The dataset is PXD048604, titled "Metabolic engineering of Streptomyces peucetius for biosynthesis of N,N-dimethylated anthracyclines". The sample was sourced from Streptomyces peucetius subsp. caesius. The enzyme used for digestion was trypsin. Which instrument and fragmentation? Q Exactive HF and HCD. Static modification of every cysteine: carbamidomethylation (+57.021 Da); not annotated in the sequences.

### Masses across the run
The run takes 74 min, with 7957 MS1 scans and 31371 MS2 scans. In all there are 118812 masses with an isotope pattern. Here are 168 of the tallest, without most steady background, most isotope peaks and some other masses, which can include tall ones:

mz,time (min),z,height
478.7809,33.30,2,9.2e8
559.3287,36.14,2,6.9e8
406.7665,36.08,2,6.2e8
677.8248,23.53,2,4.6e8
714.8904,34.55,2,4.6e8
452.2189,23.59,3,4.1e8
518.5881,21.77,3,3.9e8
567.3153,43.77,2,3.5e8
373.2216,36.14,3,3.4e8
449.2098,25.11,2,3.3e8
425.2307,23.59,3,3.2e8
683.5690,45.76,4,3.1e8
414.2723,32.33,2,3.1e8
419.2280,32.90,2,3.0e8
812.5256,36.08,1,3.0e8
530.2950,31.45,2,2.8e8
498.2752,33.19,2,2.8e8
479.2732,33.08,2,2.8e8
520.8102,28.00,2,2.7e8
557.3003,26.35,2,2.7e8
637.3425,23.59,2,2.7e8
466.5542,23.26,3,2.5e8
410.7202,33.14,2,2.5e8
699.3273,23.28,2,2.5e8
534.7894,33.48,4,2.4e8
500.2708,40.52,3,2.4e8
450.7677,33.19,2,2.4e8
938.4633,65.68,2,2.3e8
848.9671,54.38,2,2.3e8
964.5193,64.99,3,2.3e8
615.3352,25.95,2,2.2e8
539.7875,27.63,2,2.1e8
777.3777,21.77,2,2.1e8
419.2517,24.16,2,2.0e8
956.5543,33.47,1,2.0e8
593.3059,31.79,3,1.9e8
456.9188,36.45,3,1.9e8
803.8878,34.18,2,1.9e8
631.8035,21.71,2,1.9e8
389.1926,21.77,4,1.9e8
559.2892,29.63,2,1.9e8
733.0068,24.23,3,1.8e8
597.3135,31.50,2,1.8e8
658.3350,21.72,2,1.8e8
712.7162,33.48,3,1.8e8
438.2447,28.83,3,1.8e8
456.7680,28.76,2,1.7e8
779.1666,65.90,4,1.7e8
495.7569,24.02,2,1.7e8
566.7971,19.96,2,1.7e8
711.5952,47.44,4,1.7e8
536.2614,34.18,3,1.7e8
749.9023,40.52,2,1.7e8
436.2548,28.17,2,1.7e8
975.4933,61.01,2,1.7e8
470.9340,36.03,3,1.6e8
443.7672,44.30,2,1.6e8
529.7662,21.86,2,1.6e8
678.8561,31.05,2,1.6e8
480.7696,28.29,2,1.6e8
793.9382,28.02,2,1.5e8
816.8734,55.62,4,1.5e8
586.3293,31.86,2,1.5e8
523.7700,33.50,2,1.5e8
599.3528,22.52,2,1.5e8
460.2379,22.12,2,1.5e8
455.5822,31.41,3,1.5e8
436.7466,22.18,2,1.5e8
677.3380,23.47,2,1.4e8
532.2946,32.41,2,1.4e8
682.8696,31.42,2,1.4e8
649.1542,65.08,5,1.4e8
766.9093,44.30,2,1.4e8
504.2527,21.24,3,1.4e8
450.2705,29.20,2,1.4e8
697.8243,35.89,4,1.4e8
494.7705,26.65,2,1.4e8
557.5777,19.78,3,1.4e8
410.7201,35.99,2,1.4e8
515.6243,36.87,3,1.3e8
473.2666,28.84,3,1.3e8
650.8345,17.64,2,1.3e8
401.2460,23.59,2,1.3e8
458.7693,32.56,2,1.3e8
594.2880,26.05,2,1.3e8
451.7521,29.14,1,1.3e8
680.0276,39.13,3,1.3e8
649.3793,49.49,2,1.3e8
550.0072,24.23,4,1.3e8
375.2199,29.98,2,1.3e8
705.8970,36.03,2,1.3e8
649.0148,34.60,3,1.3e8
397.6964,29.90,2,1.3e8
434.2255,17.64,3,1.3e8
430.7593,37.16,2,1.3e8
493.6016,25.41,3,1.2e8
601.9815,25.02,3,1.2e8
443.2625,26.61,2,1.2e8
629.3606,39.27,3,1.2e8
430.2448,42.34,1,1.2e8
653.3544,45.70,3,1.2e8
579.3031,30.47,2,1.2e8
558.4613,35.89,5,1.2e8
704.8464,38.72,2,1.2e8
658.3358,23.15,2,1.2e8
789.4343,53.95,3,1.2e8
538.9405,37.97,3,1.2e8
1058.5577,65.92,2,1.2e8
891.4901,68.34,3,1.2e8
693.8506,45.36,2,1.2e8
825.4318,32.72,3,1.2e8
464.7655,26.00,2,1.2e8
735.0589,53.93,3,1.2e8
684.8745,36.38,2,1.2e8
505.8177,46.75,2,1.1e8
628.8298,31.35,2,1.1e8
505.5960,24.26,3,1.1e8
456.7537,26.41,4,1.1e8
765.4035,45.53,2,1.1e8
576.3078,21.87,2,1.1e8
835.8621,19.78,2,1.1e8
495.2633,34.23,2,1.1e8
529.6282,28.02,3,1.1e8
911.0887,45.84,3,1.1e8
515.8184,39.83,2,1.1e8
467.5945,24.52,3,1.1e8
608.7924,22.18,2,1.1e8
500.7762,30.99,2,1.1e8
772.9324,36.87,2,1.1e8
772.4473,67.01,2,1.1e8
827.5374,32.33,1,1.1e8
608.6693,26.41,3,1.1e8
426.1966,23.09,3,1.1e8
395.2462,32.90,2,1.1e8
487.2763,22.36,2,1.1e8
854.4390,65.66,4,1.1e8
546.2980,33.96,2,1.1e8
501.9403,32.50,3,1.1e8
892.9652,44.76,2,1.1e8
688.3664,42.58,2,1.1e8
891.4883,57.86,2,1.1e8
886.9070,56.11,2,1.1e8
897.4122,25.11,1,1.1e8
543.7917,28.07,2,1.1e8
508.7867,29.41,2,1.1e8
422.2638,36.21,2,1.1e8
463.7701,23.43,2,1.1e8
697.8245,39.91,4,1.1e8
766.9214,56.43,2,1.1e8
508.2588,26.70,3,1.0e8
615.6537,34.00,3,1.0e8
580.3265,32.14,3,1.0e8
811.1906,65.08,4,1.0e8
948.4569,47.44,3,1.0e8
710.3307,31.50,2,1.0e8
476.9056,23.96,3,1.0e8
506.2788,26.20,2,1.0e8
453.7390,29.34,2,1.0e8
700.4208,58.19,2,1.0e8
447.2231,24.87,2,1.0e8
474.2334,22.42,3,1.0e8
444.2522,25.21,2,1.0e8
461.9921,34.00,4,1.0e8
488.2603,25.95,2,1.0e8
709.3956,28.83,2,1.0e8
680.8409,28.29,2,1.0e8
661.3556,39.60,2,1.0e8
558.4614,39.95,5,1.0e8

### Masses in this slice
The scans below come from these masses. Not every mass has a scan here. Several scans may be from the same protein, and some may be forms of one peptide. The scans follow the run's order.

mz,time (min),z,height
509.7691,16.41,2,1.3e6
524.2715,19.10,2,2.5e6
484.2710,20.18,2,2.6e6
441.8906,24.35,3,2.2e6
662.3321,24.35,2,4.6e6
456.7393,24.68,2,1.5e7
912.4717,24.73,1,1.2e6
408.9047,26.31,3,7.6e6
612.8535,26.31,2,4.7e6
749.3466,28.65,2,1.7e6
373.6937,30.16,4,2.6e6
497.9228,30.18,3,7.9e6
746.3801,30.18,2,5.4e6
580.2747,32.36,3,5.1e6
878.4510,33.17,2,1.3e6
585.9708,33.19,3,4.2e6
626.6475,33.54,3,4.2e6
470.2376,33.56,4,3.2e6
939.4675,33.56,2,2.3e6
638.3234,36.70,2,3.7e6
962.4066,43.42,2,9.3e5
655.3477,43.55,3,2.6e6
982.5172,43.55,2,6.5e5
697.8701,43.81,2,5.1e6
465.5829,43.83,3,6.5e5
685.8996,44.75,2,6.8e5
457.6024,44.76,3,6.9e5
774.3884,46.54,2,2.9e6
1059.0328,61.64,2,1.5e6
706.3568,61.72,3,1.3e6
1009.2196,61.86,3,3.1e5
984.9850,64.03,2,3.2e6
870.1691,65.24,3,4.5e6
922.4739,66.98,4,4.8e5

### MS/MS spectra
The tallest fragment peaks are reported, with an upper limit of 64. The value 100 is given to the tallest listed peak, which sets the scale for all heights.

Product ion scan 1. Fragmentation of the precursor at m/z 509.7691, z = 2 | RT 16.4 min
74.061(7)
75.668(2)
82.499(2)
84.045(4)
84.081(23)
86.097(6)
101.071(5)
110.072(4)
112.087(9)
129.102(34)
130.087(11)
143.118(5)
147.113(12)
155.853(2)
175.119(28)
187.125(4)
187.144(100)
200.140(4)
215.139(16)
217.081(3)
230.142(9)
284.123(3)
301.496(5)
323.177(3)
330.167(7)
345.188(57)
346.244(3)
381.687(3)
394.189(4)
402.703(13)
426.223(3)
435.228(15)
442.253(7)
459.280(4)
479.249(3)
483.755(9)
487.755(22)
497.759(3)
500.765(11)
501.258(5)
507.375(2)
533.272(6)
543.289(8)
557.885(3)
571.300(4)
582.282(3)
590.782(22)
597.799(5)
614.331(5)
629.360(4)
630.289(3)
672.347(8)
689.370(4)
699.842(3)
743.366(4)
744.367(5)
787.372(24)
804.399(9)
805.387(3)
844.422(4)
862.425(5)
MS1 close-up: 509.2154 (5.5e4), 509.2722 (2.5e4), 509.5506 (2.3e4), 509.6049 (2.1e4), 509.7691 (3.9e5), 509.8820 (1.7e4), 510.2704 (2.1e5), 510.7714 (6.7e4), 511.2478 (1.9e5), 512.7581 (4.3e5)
Annotation:
175.119: y1
459.280: y4
230.142: y4++
689.370: y6
345.188: y6++
804.399: y7
402.703: y7++
215.139: b2
330.167: b3
844.422: b8
442.253: y4-NH3
571.300: y5-NH3
672.347: y6-NH3
787.372: y7-NH3
394.189: y7-NH3++
74.061: a1
187.144: a2
500.765: precursor-H2O++
501.258: precursor-NH3++
217.081: int. DT
84.045: E-H2O immonium
86.097: L/I immonium
112.087: R-NH3 immonium
Rank 1: TIDTEAGRR
Probability correct: 0.85
Next best: something unlisted (confidence 0.15)

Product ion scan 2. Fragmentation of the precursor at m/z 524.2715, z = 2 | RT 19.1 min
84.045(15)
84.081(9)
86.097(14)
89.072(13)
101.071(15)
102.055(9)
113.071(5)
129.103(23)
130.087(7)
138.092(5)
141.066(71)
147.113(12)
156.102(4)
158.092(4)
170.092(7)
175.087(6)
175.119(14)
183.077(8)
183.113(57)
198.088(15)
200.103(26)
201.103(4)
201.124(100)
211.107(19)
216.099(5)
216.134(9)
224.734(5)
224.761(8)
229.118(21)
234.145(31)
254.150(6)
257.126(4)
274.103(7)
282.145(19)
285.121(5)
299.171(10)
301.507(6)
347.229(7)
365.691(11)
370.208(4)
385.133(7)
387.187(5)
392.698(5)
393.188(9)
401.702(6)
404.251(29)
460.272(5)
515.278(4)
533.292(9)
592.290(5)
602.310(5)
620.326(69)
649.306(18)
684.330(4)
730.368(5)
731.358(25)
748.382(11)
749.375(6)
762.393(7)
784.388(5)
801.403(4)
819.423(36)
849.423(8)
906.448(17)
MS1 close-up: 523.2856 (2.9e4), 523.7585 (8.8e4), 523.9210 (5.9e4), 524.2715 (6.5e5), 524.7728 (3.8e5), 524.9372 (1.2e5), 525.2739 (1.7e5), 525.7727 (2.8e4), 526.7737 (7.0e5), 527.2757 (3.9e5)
Annotation:
147.113: y1
234.145: y2
347.229: y3
404.251: y4
533.292: y5
620.326: y6
748.382: y7
819.423: y8
229.118: b2
129.103: y1-H2O
130.087: y1-NH3
216.134: y2-H2O
515.278: y5-H2O
602.310: y6-H2O
730.368: y7-H2O
731.358: y7-NH3
365.691: y7-H2O++
801.403: y8-H2O
401.702: y8-NH3++
211.107: b2-H2O
282.145: b3-H2O
102.055: a1
201.124: a2
198.088: int. QS-H2O
200.103: int. AQ
216.099: int. QS
274.103: int. SEG
299.171: int. VAQ
387.187: int. SEGL
84.045: E-H2O immonium
84.081: K-NH3 immonium
86.097: L/I immonium
101.071: Q immonium
Rank 1: EVAQSEGLSK
Probability correct: 0.99
Protein: Aldehyde dehydrogenase family protein (OGH68_22985, A0ABY6IAL2)

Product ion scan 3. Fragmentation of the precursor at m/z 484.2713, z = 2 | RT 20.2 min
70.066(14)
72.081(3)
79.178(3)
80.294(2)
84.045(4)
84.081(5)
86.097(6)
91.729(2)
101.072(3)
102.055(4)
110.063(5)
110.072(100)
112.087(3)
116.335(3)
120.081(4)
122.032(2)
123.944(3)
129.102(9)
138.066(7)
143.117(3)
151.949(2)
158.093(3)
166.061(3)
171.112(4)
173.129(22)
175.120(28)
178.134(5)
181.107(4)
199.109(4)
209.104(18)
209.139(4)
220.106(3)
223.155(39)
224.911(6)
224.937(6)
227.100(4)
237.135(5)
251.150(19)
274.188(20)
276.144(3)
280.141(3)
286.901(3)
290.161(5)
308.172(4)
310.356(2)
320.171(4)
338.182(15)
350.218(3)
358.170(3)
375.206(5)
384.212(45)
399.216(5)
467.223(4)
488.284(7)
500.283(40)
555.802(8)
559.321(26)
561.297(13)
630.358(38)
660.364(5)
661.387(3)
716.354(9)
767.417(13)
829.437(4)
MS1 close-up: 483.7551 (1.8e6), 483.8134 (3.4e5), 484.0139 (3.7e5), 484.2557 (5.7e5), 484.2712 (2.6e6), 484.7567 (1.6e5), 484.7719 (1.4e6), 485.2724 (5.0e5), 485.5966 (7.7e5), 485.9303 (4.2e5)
Annotation:
175.120: y1
488.284: y4
559.321: y5
630.358: y6
767.417: y7
384.212: y7++
338.182: b3
158.093: y1-NH3
358.170: y3-NH3
320.171: b3-H2O
173.129: a2
181.107: int. HA-CO
209.104: int. HA
209.139: int. VH-CO
237.135: int. VH
280.141: int. HAA
308.172: int. VHA
72.081: V immonium
84.045: E-H2O immonium
86.097: L/I immonium
102.055: E immonium
110.072: H immonium
112.087: R-NH3 immonium
Rank 1: TVHAALAER
Probability correct: 0.99
Likely co-fragmented peptide: HITDPEVR [z=2] - b2 251.150, y2 274.188, b4 467.223, y4 500.283, y6 716.354, y7 829.437

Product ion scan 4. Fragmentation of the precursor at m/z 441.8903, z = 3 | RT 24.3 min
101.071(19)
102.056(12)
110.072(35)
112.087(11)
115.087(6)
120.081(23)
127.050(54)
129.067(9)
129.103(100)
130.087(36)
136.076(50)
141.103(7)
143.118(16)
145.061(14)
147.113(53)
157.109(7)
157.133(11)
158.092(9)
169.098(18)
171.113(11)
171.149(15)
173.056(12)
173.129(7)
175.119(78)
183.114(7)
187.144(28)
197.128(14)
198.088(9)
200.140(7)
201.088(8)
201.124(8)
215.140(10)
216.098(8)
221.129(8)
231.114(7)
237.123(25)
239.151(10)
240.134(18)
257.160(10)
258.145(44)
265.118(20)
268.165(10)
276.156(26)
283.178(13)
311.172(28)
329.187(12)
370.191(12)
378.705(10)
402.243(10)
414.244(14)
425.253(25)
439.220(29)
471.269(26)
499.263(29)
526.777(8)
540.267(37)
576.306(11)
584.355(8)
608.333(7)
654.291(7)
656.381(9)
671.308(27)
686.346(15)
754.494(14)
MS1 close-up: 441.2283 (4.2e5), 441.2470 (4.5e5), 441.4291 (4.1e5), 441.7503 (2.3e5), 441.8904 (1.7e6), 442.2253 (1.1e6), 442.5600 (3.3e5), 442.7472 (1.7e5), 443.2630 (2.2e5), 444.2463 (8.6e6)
Annotation:
147.113: y1
276.156: y2
439.220: y3
540.267: y4
526.777: y8++
576.306: y9++
173.056: b2
671.308: b6
129.103: y1-H2O
130.087: y1-NH3
258.145: y2-H2O
654.291: b6-NH3
145.061: a2
499.263: int. VREN
102.056: E immonium
112.087: R-NH3 immonium
136.076: Y immonium
Rank 1: GDVRENLTYEK
Probability correct: 0.99

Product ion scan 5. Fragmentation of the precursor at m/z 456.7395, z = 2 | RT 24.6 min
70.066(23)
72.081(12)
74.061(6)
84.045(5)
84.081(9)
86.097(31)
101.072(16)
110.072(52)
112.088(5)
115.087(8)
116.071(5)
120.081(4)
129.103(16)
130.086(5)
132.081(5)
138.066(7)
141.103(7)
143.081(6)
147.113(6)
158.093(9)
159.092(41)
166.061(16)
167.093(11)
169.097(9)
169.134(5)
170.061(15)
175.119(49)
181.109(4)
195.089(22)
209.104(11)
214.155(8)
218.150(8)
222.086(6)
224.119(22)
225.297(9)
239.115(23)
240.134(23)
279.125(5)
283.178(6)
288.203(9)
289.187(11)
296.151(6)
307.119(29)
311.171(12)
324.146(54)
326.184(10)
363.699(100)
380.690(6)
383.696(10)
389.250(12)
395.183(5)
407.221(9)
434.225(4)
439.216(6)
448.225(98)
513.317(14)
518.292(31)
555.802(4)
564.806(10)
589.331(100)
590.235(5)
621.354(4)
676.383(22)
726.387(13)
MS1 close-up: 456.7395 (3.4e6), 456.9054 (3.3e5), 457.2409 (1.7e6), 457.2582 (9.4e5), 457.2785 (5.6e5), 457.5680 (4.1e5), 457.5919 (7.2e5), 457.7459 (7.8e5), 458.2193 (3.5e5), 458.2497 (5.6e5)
Annotation:
175.119: y1
288.203: y2
389.250: y3
518.292: y4
589.331: y5
726.387: y6
363.699: y6++
324.146: b2
395.183: b3
158.093: y1-NH3
296.151: a2
448.225: precursor-NH3++
181.109: int. HA-CO
209.104: int. HA
74.061: T immonium
84.045: E-H2O immonium
86.097: L/I immonium
110.072: H immonium
112.088: R-NH3 immonium
159.092: W immonium
Rank 1: WHAETLR
Probability correct: 0.99

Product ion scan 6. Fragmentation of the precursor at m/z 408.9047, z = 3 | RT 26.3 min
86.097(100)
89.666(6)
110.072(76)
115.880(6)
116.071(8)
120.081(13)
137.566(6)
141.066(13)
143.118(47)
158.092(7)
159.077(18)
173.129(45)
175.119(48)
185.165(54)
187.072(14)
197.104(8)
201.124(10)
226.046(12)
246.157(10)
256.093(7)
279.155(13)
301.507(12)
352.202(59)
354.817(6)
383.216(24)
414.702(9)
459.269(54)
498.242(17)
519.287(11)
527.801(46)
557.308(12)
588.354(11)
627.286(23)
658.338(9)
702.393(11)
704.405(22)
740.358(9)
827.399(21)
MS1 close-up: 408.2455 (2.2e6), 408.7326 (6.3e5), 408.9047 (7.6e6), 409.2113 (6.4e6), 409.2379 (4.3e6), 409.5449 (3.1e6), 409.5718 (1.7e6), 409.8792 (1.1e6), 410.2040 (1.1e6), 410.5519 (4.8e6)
Annotation:
175.119: y1
704.405: y6
459.269: y8++
527.801: y9++
352.202: y9+++
383.216: b7++
158.092: y1-NH3
519.287: y9-NH3++
143.118: a2
86.097: L/I immonium
110.072: H immonium
120.081: F immonium
Rank 1: AVHGRPFALTR
Probability correct: 0.90
Protein: aminodeoxychorismate lyase (OGH68_06375, A0ABY6I2S6)

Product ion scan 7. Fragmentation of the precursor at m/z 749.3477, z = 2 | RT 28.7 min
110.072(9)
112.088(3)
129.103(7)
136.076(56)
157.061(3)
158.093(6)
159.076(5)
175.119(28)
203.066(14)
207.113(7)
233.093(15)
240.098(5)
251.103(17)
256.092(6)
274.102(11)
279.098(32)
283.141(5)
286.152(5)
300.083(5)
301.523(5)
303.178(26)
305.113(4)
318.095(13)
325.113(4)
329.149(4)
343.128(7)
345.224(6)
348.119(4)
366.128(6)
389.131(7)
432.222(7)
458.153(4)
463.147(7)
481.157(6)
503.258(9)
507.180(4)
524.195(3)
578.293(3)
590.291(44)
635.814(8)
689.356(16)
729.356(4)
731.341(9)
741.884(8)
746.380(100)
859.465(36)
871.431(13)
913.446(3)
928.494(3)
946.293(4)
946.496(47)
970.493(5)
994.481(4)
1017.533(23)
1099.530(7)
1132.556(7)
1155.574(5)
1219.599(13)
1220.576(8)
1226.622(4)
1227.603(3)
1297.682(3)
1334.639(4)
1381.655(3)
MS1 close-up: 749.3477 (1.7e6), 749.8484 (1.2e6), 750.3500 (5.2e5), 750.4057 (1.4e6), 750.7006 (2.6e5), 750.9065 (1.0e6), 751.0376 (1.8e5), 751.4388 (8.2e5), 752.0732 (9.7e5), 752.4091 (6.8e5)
Annotation:
175.119: y1
303.178: y2
432.222: y3
503.258: y4
590.291: y5
689.356: y6
746.380: y7
859.465: y8
946.496: y9
1017.533: y10
1132.556: y11
1219.599: y12
279.098: b2
366.128: b3
481.157: b4
158.093: y1-NH3
286.152: y2-NH3
729.356: y7-NH3
928.494: y9-H2O
348.119: b3-H2O
463.147: b4-H2O
251.103: a2
159.076: int. AS
203.066: int. DS
256.092: int. SDA-H2O
274.102: int. SDA
300.083: int. DSD-H2O
318.095: int. DSD
389.131: int. DSDA
112.088: R-NH3 immonium
136.076: Y immonium
Rank 1: YDSDASLGVSAEQR
Probability correct: 0.99

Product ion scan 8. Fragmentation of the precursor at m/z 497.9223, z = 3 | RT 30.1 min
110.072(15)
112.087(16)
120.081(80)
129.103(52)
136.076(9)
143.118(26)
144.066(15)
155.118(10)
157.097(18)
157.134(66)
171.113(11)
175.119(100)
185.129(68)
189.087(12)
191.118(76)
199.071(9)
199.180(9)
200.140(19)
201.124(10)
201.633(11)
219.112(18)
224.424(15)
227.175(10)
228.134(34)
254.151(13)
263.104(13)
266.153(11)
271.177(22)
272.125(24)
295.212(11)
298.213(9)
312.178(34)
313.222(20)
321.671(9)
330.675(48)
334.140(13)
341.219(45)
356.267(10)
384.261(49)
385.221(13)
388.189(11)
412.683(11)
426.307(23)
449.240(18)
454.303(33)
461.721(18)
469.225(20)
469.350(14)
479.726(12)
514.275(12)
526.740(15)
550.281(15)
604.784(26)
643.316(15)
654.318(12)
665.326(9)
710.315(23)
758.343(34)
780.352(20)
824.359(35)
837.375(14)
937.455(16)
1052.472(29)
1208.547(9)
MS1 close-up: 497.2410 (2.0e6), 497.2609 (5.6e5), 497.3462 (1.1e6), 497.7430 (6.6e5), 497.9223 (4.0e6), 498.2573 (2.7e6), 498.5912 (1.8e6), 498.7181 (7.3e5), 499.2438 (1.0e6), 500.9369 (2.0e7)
Annotation:
175.119: y1
312.178: y2
449.240: y3
550.281: y4
710.315: y5
824.359: y6
412.683: y6++
469.225: y7++
1052.472: y8
526.740: y8++
604.784: y10++
654.318: y11++
185.129: b2
341.219: b4
157.134: a2
313.222: a4
228.134: int. AVG
272.125: int. GVD
110.072: H immonium
112.087: R-NH3 immonium
Rank 1: IAVGVDLNCTHHR
Probability correct: 0.85
Next best: LAVGVDLNCTHHR (confidence 0.15)
Protein: Hotdog fold thioesterase (OGH68_08650, A0ABY6I733)

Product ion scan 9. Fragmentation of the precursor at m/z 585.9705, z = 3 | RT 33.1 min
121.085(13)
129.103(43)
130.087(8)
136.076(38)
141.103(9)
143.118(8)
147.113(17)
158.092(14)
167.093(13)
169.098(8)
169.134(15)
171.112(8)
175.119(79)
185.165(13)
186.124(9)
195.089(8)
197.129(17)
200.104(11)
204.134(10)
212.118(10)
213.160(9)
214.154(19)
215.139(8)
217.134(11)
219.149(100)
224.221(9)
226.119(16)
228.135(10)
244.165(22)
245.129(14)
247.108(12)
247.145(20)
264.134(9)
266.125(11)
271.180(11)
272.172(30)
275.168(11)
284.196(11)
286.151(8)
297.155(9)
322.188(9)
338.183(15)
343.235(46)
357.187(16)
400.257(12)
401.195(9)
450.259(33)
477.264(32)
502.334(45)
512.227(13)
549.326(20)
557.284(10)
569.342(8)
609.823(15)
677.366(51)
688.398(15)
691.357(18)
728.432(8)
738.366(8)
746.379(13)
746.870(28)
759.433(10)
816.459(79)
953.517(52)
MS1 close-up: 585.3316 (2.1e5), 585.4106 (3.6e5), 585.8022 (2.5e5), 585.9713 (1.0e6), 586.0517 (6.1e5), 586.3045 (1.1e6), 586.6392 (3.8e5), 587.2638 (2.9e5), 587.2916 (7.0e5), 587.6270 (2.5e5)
Annotation:
175.119: y1
502.334: y4
688.398: y6
759.433: y7
816.459: y8
953.517: y9
477.264: y9++
609.823: y12++
691.357: y13++
247.145: b2
158.092: y1-NH3
271.180: y2-NH3
746.379: y14-H2O++
746.870: y14-NH3++
357.187: b3-H2O
219.149: a2
167.093: int. GH-CO
195.089: int. GH
197.129: int. TL-H2O
200.104: int. GAA
215.139: int. TL
228.135: int. VQ
266.125: int. AGH
136.076: Y immonium
Rank 1: FVQYAGHHGAADTLLR
Probability correct: 0.99

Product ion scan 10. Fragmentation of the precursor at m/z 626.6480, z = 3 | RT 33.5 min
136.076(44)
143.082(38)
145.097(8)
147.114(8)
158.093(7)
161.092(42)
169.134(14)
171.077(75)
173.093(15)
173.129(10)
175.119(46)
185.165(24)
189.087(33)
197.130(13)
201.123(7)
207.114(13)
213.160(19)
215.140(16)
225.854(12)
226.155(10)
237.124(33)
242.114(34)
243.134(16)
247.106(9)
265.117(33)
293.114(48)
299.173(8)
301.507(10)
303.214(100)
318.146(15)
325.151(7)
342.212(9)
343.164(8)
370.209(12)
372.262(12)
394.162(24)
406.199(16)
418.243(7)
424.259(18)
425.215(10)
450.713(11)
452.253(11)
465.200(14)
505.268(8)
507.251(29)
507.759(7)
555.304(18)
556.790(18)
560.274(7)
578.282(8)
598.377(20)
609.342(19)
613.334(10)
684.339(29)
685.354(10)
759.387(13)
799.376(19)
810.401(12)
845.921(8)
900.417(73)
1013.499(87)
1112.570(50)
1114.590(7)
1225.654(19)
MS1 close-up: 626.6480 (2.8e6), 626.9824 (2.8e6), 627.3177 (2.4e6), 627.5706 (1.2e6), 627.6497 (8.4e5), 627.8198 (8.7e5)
Annotation:
175.119: y1
303.214: y2
418.243: y3
555.304: y4
684.339: y5
799.376: y6
900.417: y7
450.713: y7++
1013.499: y8
507.251: y8++
1112.570: y9
556.790: y9++
1225.654: y10
613.334: y10++
759.387: y12++
189.087: b2
158.093: y1-NH3
171.077: b2-H2O
242.114: b3-H2O
343.164: b4-H2O
161.092: a2
145.097: int. TA-CO
173.093: int. TA
185.165: int. IV-CO
197.130: int. IT-H2O
213.160: int. IV
215.140: int. IT
237.124: int. TY-CO
243.134: int. EI
247.106: int. TY-H2O
265.117: int. TY
293.114: int. YE
394.162: int. TYE
406.199: int. YEI
465.200: int. ATYE
505.268: int. YEIV
136.076: Y immonium
Rank 1: STATYEIVITDEHDKR
Probability correct: 0.99
Protein: Hotdog fold thioesterase (OGH68_08650, A0ABY6I733)

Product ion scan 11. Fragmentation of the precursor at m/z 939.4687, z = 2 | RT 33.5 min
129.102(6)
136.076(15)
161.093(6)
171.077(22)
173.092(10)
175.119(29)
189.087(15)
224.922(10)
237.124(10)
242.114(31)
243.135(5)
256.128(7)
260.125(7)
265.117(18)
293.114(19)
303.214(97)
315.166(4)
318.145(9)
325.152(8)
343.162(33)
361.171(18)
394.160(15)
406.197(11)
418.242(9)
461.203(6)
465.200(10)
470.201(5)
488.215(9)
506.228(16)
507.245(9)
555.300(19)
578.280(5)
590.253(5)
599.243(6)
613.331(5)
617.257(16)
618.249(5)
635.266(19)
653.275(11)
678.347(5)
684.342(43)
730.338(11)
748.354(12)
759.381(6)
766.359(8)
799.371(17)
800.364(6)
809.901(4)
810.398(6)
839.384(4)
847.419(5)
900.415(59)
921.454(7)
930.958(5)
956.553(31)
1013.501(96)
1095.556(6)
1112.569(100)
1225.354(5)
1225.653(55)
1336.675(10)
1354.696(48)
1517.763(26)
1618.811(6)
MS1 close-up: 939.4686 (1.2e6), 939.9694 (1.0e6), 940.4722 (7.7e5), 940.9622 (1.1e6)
The same neutral mass as scan 10, in a different charge state and at about the same time. The peaks in common include that scan's y5, y6, y7, y8, y9, y10, y10++ and y12++.
Annotation:
175.119: y1
303.214: y2
418.242: y3
555.300: y4
684.342: y5
799.371: y6
900.415: y7
1013.501: y8
1112.569: y9
1225.653: y10
613.331: y10++
1354.696: y11
1517.763: y12
759.381: y12++
1618.811: y13
809.901: y13++
189.087: b2
260.125: b3
361.171: b4
653.275: b6
766.359: b7
1336.675: y11-H2O
171.077: b2-H2O
242.114: b3-H2O
343.162: b4-H2O
506.228: b5-H2O
635.266: b6-H2O
748.354: b7-H2O
847.419: b8-H2O
161.093: a2
930.958: precursor-NH3++
173.092: int. TA
237.124: int. TY-CO
243.135: int. EI
265.117: int. TY
293.114: int. YE
394.160: int. TYE
406.197: int. YEI
465.200: int. ATYE
507.245: int. TYEI
136.076: Y immonium
810.398: y13++ iso1
Rank 1: STATYEIVITDEHDKR
Probability correct: 0.99
Protein: Hotdog fold thioesterase (OGH68_08650, A0ABY6I733)

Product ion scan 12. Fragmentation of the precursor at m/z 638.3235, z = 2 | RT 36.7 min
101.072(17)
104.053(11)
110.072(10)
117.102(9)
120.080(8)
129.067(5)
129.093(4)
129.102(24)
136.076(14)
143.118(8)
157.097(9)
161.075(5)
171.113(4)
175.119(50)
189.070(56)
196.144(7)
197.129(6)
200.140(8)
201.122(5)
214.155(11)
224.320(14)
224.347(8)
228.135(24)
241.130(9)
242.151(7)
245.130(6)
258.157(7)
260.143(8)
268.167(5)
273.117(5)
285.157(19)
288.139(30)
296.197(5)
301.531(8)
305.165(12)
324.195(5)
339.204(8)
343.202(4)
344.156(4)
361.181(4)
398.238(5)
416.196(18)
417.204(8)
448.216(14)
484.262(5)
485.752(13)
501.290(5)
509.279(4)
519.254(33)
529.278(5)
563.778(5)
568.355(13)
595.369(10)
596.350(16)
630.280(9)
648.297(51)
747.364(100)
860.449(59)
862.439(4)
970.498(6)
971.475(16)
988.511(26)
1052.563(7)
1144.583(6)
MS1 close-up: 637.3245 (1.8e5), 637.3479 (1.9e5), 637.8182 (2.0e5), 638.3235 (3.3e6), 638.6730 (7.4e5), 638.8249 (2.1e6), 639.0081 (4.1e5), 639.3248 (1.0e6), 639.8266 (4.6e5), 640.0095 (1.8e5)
Annotation:
175.119: y1
361.181: y3
448.216: y4
519.254: y5
648.297: y6
747.364: y7
860.449: y8
988.511: y9
189.070: b2
288.139: b3
416.196: b4
529.278: b5
273.117: y2-NH3
344.156: y3-NH3
630.280: y6-H2O
970.498: y9-H2O
971.475: y9-NH3
485.752: y9-H2O++
161.075: a2
260.143: a3
501.290: a5
129.102: int. GV-CO
157.097: int. GV
200.140: int. VQ-CO
214.155: int. QI-CO
228.135: int. VQ
242.151: int. QI
285.157: int. GVQ
398.238: int. GVQI
101.072: Q immonium
104.053: M immonium
Rank 1: MGVQIVEASADR
Probability correct: 0.99
Protein: Hotdog fold thioesterase (OGH68_08650, A0ABY6I733)

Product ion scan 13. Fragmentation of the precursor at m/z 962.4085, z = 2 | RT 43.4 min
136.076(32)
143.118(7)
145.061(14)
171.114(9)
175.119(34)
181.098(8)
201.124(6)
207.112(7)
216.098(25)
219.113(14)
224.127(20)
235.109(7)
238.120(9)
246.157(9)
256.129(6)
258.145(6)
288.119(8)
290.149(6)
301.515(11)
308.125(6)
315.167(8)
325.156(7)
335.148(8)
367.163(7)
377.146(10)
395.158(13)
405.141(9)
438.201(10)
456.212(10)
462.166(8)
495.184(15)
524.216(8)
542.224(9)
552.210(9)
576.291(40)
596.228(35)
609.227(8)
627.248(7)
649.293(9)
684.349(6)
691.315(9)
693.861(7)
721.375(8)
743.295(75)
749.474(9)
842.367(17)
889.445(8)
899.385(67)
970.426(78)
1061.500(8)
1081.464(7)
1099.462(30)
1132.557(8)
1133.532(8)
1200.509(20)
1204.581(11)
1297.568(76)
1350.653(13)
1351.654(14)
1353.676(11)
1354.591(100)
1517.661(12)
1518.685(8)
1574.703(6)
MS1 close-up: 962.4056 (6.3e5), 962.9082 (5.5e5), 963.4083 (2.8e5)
Annotation:
175.119: y1
335.148: y2
495.184: y3
596.228: y4
743.295: y5
842.367: y6
899.385: y7
970.426: y8
1099.462: y9
1200.509: y10
1297.568: y11
649.293: y11++
1354.591: y12
1517.661: y13
1574.703: y14
235.109: b2
627.248: b6
1081.464: y9-H2O
552.210: b5-H2O
609.227: b6-H2O
207.112: a2
238.120: int. GPT-H2O
256.129: int. GPT
456.212: int. PTEAG
136.076: Y immonium
Rank 1: FSN[Deamidated]GYGPTEAGVFTCCR
Probability correct: 0.90

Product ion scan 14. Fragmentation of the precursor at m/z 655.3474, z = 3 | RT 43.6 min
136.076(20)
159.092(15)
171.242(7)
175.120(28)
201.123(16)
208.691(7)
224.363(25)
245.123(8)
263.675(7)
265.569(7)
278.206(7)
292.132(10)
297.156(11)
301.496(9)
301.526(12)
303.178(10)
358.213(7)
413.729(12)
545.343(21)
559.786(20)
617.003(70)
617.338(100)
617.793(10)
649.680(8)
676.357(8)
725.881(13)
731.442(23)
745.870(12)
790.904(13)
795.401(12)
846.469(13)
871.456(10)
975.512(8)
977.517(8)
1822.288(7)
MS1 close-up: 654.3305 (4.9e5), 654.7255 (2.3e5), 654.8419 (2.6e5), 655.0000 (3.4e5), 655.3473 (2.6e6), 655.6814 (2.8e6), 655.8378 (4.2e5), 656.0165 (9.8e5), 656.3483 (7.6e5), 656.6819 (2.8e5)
Annotation:
175.120: y1
545.343: y5
731.442: y7
846.469: y8
975.512: y9
676.357: y12++
725.881: y13++
617.003: y16+++
413.729: b7++
559.786: b9++
745.870: b13++
795.401: b14++
245.123: y2-NH3
358.213: y3-NH3
201.123: a2
649.680: precursor-NH3+++
136.076: Y immonium
617.338: y16+++ iso1
Rank 1: DLREVGRYEDSVAVLSR
Probability correct: 0.99

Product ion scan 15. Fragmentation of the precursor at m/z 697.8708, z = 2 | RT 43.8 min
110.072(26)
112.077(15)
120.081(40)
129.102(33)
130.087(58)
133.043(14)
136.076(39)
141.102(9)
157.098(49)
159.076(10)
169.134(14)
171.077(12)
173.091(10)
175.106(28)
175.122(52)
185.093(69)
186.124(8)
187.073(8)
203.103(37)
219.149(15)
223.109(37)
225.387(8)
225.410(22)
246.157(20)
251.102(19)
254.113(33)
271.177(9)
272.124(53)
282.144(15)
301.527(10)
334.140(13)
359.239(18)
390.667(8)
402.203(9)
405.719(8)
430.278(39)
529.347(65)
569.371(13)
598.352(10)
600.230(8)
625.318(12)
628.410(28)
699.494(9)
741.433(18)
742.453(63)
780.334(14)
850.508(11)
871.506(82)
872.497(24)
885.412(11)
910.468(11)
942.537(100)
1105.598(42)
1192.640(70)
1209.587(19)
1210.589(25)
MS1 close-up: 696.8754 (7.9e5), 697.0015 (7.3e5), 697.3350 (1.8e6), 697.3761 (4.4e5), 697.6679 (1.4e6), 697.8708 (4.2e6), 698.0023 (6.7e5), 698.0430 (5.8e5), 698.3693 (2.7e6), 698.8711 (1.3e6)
Annotation:
175.122: y1
246.157: y2
359.239: y3
430.278: y4
529.347: y5
628.410: y6
742.453: y7
871.506: y8
942.537: y9
1105.598: y10
1192.640: y11
203.103: b2
185.093: b2-H2O
272.124: b3-H2O
175.106: a2
223.109: int. SY-CO
251.102: int. SY
136.076: Y immonium
Rank 1: TTSYAENVVALAR
Probability correct: 0.99
Protein: aminodeoxychorismate lyase (OGH68_06375, A0ABY6I2S6)

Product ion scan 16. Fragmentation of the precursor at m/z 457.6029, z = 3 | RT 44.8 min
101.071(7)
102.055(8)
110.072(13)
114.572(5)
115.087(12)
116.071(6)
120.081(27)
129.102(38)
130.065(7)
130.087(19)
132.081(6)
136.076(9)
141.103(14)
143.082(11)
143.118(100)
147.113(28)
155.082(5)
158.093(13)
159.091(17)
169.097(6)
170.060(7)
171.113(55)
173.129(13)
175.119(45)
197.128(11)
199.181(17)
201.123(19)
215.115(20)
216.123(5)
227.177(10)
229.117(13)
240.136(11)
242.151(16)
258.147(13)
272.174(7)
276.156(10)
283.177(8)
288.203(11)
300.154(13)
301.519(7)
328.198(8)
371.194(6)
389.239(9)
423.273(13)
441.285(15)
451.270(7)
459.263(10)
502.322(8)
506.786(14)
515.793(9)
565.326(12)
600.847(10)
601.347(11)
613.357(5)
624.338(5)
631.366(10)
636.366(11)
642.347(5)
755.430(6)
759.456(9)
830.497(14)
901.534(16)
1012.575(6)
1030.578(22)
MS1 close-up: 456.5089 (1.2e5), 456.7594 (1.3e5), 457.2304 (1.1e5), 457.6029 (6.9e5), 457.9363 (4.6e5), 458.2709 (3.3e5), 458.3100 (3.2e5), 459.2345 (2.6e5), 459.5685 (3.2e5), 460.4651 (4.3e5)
Annotation:
147.113: y1
276.156: y2
389.239: y3
502.322: y4
631.366: y5
759.456: y6
830.497: y7
901.534: y8
451.270: y8++
1030.578: y9
515.793: y9++
565.326: y10++
600.847: y11++
636.366: y12++
171.113: b2
242.151: b3
129.102: y1-H2O
130.087: y1-NH3
258.147: y2-H2O
613.357: y5-H2O
1012.575: y9-H2O
506.786: y9-H2O++
143.118: a2
115.087: int. AA-CO
143.082: int. AA
199.181: int. IL-CO
201.123: int. VE-CO
227.177: int. IL
229.117: int. VE
300.154: int. AVE
371.194: int. AAVE
102.055: E immonium
601.347: y11++ iso1
Rank 1: VAAVEAAKEILEK
Probability correct: 0.99

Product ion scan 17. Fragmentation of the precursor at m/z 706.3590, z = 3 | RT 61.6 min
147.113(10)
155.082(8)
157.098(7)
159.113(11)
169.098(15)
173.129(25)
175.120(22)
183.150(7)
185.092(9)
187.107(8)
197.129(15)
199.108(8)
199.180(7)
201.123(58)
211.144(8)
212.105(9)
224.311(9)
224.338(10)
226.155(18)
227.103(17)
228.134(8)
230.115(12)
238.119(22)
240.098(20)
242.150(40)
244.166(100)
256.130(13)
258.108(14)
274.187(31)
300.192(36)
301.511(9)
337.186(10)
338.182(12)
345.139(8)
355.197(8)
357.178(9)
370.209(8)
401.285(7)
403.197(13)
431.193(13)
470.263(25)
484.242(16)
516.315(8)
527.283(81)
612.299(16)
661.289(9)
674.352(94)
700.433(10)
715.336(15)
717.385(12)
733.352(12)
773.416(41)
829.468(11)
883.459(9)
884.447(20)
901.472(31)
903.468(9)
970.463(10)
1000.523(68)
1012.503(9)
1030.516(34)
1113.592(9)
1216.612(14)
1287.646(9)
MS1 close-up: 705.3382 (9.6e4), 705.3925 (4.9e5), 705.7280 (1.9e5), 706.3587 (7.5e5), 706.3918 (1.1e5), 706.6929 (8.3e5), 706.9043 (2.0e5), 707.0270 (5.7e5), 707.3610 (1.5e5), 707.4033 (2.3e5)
Annotation:
147.113: y1
244.166: y2
187.107: y3++
470.263: y4
527.283: y5
674.352: y6
773.416: y7
901.472: y8
1030.516: y9
1216.612: y11
1287.646: y12
242.150: b3
370.209: b4
733.352: b7
226.155: y2-H2O
355.197: y3-H2O
883.459: y8-H2O
884.447: y8-NH3
1012.503: y9-H2O
715.336: b7-H2O
970.463: b10-H2O
155.082: int. GP
169.098: int. PA
199.108: int. PE-CO
212.105: int. QT-H2O
227.103: int. PE
228.134: int. QV
230.115: int. QT
238.119: int. PAS-H2O
240.098: int. EQ-H2O
256.130: int. PAS
258.108: int. EQ
345.139: int. QTD
357.178: int. VEQ
403.197: int. FPAS
431.193: int. DFPA
484.242: int. PASVE
612.299: int. PASVEQ
Rank 1: GALQTDFPASVEQVFGPEPK
Probability correct: 0.99
Likely co-fragmented peptide: SIVLPWGTVADVR [z=2] - y1 175.120, b2 201.123, y2 274.187, b3 300.192, y7 717.385, y8 903.468, y9 1000.523

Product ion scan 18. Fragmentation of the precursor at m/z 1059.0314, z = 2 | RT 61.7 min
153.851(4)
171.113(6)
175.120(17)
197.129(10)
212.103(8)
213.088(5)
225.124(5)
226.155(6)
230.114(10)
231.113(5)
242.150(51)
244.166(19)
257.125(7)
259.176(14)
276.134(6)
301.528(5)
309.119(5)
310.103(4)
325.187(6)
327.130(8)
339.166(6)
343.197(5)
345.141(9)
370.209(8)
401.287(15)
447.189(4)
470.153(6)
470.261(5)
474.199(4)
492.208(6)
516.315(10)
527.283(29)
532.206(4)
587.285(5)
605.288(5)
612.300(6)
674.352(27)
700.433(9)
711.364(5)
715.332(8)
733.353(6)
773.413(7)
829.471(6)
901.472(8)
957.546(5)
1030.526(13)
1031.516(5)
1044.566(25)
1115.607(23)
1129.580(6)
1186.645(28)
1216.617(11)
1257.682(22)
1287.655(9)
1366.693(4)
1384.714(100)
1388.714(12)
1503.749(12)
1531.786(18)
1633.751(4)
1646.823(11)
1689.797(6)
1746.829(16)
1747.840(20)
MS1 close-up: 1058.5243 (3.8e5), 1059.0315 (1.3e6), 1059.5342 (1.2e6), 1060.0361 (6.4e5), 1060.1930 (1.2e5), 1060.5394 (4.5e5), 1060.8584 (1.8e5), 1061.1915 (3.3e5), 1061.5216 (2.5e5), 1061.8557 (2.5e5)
Same neutral mass as scan 17, at another charge and at about the same time. The peaks in common include that scan's y4, y5, y6, y7, y8, y9, y11 and y12.
Annotation:
244.166: y2
470.261: y4
527.283: y5
674.352: y6
773.413: y7
901.472: y8
1030.526: y9
1129.580: y10
1216.617: y11
1287.655: y12
1384.714: y13
1531.786: y14
1646.823: y15
1747.840: y16
242.150: b3
370.209: b4
733.353: b7
226.155: y2-H2O
1366.693: y13-H2O
715.332: b7-H2O
212.103: int. QT-H2O
230.114: int. QT
325.187: int. LQT-H2O
327.130: int. QTD-H2O
343.197: int. LQT
345.141: int. QTD
492.208: int. QTDF
612.300: int. PASVEQ
Rank 1: GALQTDFPASVEQVFGPEPK
Probability correct: 0.99

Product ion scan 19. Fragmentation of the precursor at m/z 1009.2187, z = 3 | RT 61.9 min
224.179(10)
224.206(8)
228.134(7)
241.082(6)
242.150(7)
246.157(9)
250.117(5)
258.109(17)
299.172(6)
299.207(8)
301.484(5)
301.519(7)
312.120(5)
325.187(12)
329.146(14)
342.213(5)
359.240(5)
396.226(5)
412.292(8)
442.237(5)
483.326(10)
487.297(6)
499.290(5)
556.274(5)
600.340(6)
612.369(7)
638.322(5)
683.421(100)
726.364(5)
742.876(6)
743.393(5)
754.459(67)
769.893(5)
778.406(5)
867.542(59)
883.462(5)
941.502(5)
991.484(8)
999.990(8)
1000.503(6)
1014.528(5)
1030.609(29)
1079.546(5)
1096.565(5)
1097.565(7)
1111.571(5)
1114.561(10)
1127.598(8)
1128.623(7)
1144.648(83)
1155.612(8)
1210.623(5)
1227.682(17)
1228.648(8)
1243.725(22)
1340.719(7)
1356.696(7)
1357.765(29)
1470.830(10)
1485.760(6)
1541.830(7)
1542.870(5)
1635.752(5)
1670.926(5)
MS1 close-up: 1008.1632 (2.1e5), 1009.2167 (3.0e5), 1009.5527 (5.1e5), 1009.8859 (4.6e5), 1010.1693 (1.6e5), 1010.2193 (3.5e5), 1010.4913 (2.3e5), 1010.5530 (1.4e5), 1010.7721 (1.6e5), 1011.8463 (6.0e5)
Annotation:
246.157: y2
359.240: y3
487.297: y4
683.421: y6
342.213: y6++
754.459: y7
867.542: y8
1030.609: y9
1144.648: y10
1243.725: y11
1357.765: y12
1470.830: y13
1670.926: y15
299.207: b3
412.292: b4
483.326: b5
612.369: b6
1114.561: b11
1227.682: b12
742.876: b14++
778.406: b15++
941.502: b18++
1127.598: y10-NH3
1340.719: y12-NH3
1096.565: b11-H2O
1097.565: b11-NH3
1210.623: b12-NH3
769.893: b15-NH3++
883.462: b17-NH3++
228.134: int. LN
242.150: int. IQ
258.109: int. QE
299.172: int. ALN
325.187: int. PVQ
329.146: int. QEA
396.226: int. APVQ
Rank 1: IGKLAETDNATIQEALNVNYLAPVQIAR
Probability correct: 0.99

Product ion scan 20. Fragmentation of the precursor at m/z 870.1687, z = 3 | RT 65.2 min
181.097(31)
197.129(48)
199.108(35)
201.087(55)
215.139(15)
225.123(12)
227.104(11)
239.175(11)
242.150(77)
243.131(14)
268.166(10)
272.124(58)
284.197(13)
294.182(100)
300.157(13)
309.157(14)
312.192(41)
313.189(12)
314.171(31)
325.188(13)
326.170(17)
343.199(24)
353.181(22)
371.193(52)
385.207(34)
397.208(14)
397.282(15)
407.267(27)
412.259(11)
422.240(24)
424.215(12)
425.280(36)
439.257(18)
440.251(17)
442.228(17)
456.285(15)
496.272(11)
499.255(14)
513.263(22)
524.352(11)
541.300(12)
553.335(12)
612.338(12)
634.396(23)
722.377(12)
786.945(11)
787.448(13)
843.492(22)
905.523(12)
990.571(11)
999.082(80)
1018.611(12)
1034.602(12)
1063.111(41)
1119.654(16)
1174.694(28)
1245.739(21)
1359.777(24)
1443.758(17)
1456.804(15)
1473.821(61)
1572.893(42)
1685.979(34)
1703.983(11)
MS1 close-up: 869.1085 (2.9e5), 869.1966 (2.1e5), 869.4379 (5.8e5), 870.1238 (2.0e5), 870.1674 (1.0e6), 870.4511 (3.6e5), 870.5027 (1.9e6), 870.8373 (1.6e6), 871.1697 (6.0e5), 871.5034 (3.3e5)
Annotation:
294.182: y2
407.267: y3
634.396: y5
905.523: y7
1018.611: y8
1174.694: y10
1245.739: y11
1359.777: y12
1473.821: y13
1572.893: y14
786.945: y14++
1685.979: y15
843.492: y15++
999.082: y18++
1034.602: y19++
1063.111: y20++
1119.654: y21++
242.150: b3
371.193: b4
541.300: b6
612.338: b7
1703.983: b18
1456.804: y13-NH3
990.571: y18-NH3++
353.181: b4-H2O
343.199: a4
181.097: int. PT-H2O
197.129: int. TI-H2O
199.108: int. PT
201.087: int. AE
215.139: int. TI
272.124: int. AAE
300.157: int. ELG
312.192: int. PTI
314.171: int. AEL
385.207: int. AAEL
425.280: int. PTIL
787.448: y14++ iso1
Rank 1: VAAELGAPTILVNNAGVLRDNLLFK
Probability correct: 0.99

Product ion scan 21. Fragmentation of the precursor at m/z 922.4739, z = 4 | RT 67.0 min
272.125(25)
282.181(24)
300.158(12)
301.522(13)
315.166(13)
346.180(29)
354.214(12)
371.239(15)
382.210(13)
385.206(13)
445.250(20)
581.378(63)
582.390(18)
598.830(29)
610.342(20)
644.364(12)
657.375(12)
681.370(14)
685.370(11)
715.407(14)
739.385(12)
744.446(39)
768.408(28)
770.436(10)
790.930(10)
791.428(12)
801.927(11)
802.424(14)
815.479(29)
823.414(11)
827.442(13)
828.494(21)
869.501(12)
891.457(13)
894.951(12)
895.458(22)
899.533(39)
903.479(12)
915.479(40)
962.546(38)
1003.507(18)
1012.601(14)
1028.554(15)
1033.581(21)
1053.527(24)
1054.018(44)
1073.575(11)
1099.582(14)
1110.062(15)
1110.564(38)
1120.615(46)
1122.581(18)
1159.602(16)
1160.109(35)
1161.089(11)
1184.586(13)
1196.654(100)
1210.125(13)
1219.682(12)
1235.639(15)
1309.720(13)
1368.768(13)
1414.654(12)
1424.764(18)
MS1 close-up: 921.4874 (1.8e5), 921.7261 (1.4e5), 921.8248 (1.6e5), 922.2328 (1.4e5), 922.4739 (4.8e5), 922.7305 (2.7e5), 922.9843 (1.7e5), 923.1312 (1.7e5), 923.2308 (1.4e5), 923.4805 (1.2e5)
Annotation:
610.342: y6
681.370: y7
768.408: y8
915.479: y9
1028.554: y10
1196.654: y12
598.830: y12++
1424.764: y14
790.930: y16++
891.457: b8
1054.018: b19++
903.479: y18-NH3++
272.125: int. GVD
282.181: int. LPA
300.158: int. ELG
385.206: int. GVID
791.428: y16++ iso1
Rank 1: GEQTTVKFPQ[Deamidated]GVIDEYAELGVDLPALFSAGHLGAR
Probability correct: 0.60
Next best: GEQTTVKFPQGVIDEYAELGVDLPALFSAGHLGAR with an M+1 precursor (confidence 0.25); something unlisted (confidence 0.15)
Protein: Hotdog fold thioesterase (OGH68_08650, A0ABY6I733)

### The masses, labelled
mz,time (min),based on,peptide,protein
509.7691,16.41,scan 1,TIDTEAGRR,-
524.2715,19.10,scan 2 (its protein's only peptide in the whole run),EVAQSEGLSK,Aldehyde dehydrogenase family protein (A0ABY6IAL2) (rests on one peptide)
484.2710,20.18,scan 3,TVHAALAER,-
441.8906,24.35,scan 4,GDVRENLTYEK,-
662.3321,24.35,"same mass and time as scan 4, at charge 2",GDVRENLTYEK,-
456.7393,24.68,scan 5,WHAETLR,-
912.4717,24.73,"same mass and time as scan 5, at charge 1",WHAETLR,-
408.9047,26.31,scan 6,AVHGRPFALTR,aminodeoxychorismate lyase (A0ABY6I2S6)
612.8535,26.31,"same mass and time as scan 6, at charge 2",AVHGRPFALTR,aminodeoxychorismate lyase (A0ABY6I2S6)
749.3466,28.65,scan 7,YDSDASLGVSAEQR,-
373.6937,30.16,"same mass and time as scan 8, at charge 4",IAVGVDLNCTHHR,Hotdog fold thioesterase (A0ABY6I733)
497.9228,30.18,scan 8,IAVGVDLNCTHHR,Hotdog fold thioesterase (A0ABY6I733)
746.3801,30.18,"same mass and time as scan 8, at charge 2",IAVGVDLNCTHHR,Hotdog fold thioesterase (A0ABY6I733)
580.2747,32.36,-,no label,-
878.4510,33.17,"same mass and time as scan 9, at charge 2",FVQYAGHHGAADTLLR,-
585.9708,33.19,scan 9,FVQYAGHHGAADTLLR,-
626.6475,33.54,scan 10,STATYEIVITDEHDKR,Hotdog fold thioesterase (A0ABY6I733)
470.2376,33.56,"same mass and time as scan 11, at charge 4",STATYEIVITDEHDKR,Hotdog fold thioesterase (A0ABY6I733)
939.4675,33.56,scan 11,STATYEIVITDEHDKR,Hotdog fold thioesterase (A0ABY6I733)
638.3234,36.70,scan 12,MGVQIVEASADR,Hotdog fold thioesterase (A0ABY6I733)
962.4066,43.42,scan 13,FSN[Deamidated]GYGPTEAGVFTCCR,-
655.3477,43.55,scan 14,DLREVGRYEDSVAVLSR,-
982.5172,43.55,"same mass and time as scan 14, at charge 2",DLREVGRYEDSVAVLSR,-
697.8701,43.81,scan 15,TTSYAENVVALAR,aminodeoxychorismate lyase (A0ABY6I2S6)
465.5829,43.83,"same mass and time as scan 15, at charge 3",TTSYAENVVALAR,aminodeoxychorismate lyase (A0ABY6I2S6)
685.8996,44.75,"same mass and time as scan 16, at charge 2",VAAVEAAKEILEK,-
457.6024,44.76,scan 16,VAAVEAAKEILEK,-
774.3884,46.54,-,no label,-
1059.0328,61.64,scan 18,GALQTDFPASVEQVFGPEPK,-
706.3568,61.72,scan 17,GALQTDFPASVEQVFGPEPK,-
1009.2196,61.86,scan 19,IGKLAETDNATIQEALNVNYLAPVQIAR,-
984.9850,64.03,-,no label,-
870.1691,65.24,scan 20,VAAELGAPTILVNNAGVLRDNLLFK,-
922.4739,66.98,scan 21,GEQTTVKFPQ[Deamidated]GVIDEYAELGVDLPALFSAGHLGAR (uncertain),Hotdog fold thioesterase (A0ABY6I733)

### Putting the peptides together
- Scans 6 and 15: 2 peptides of aminodeoxychorismate lyase (OGH68_06375, A0ABY6I2S6). These scans cover residues 36-46 and 142-154 of its 276 residues.
- Scans 8, 10, 11, 12 and 21: 4 peptides of Hotdog fold thioesterase (OGH68_08650, A0ABY6I733). These scans cover residues 2-48, 91-103 and 122-137 of its 153 residues.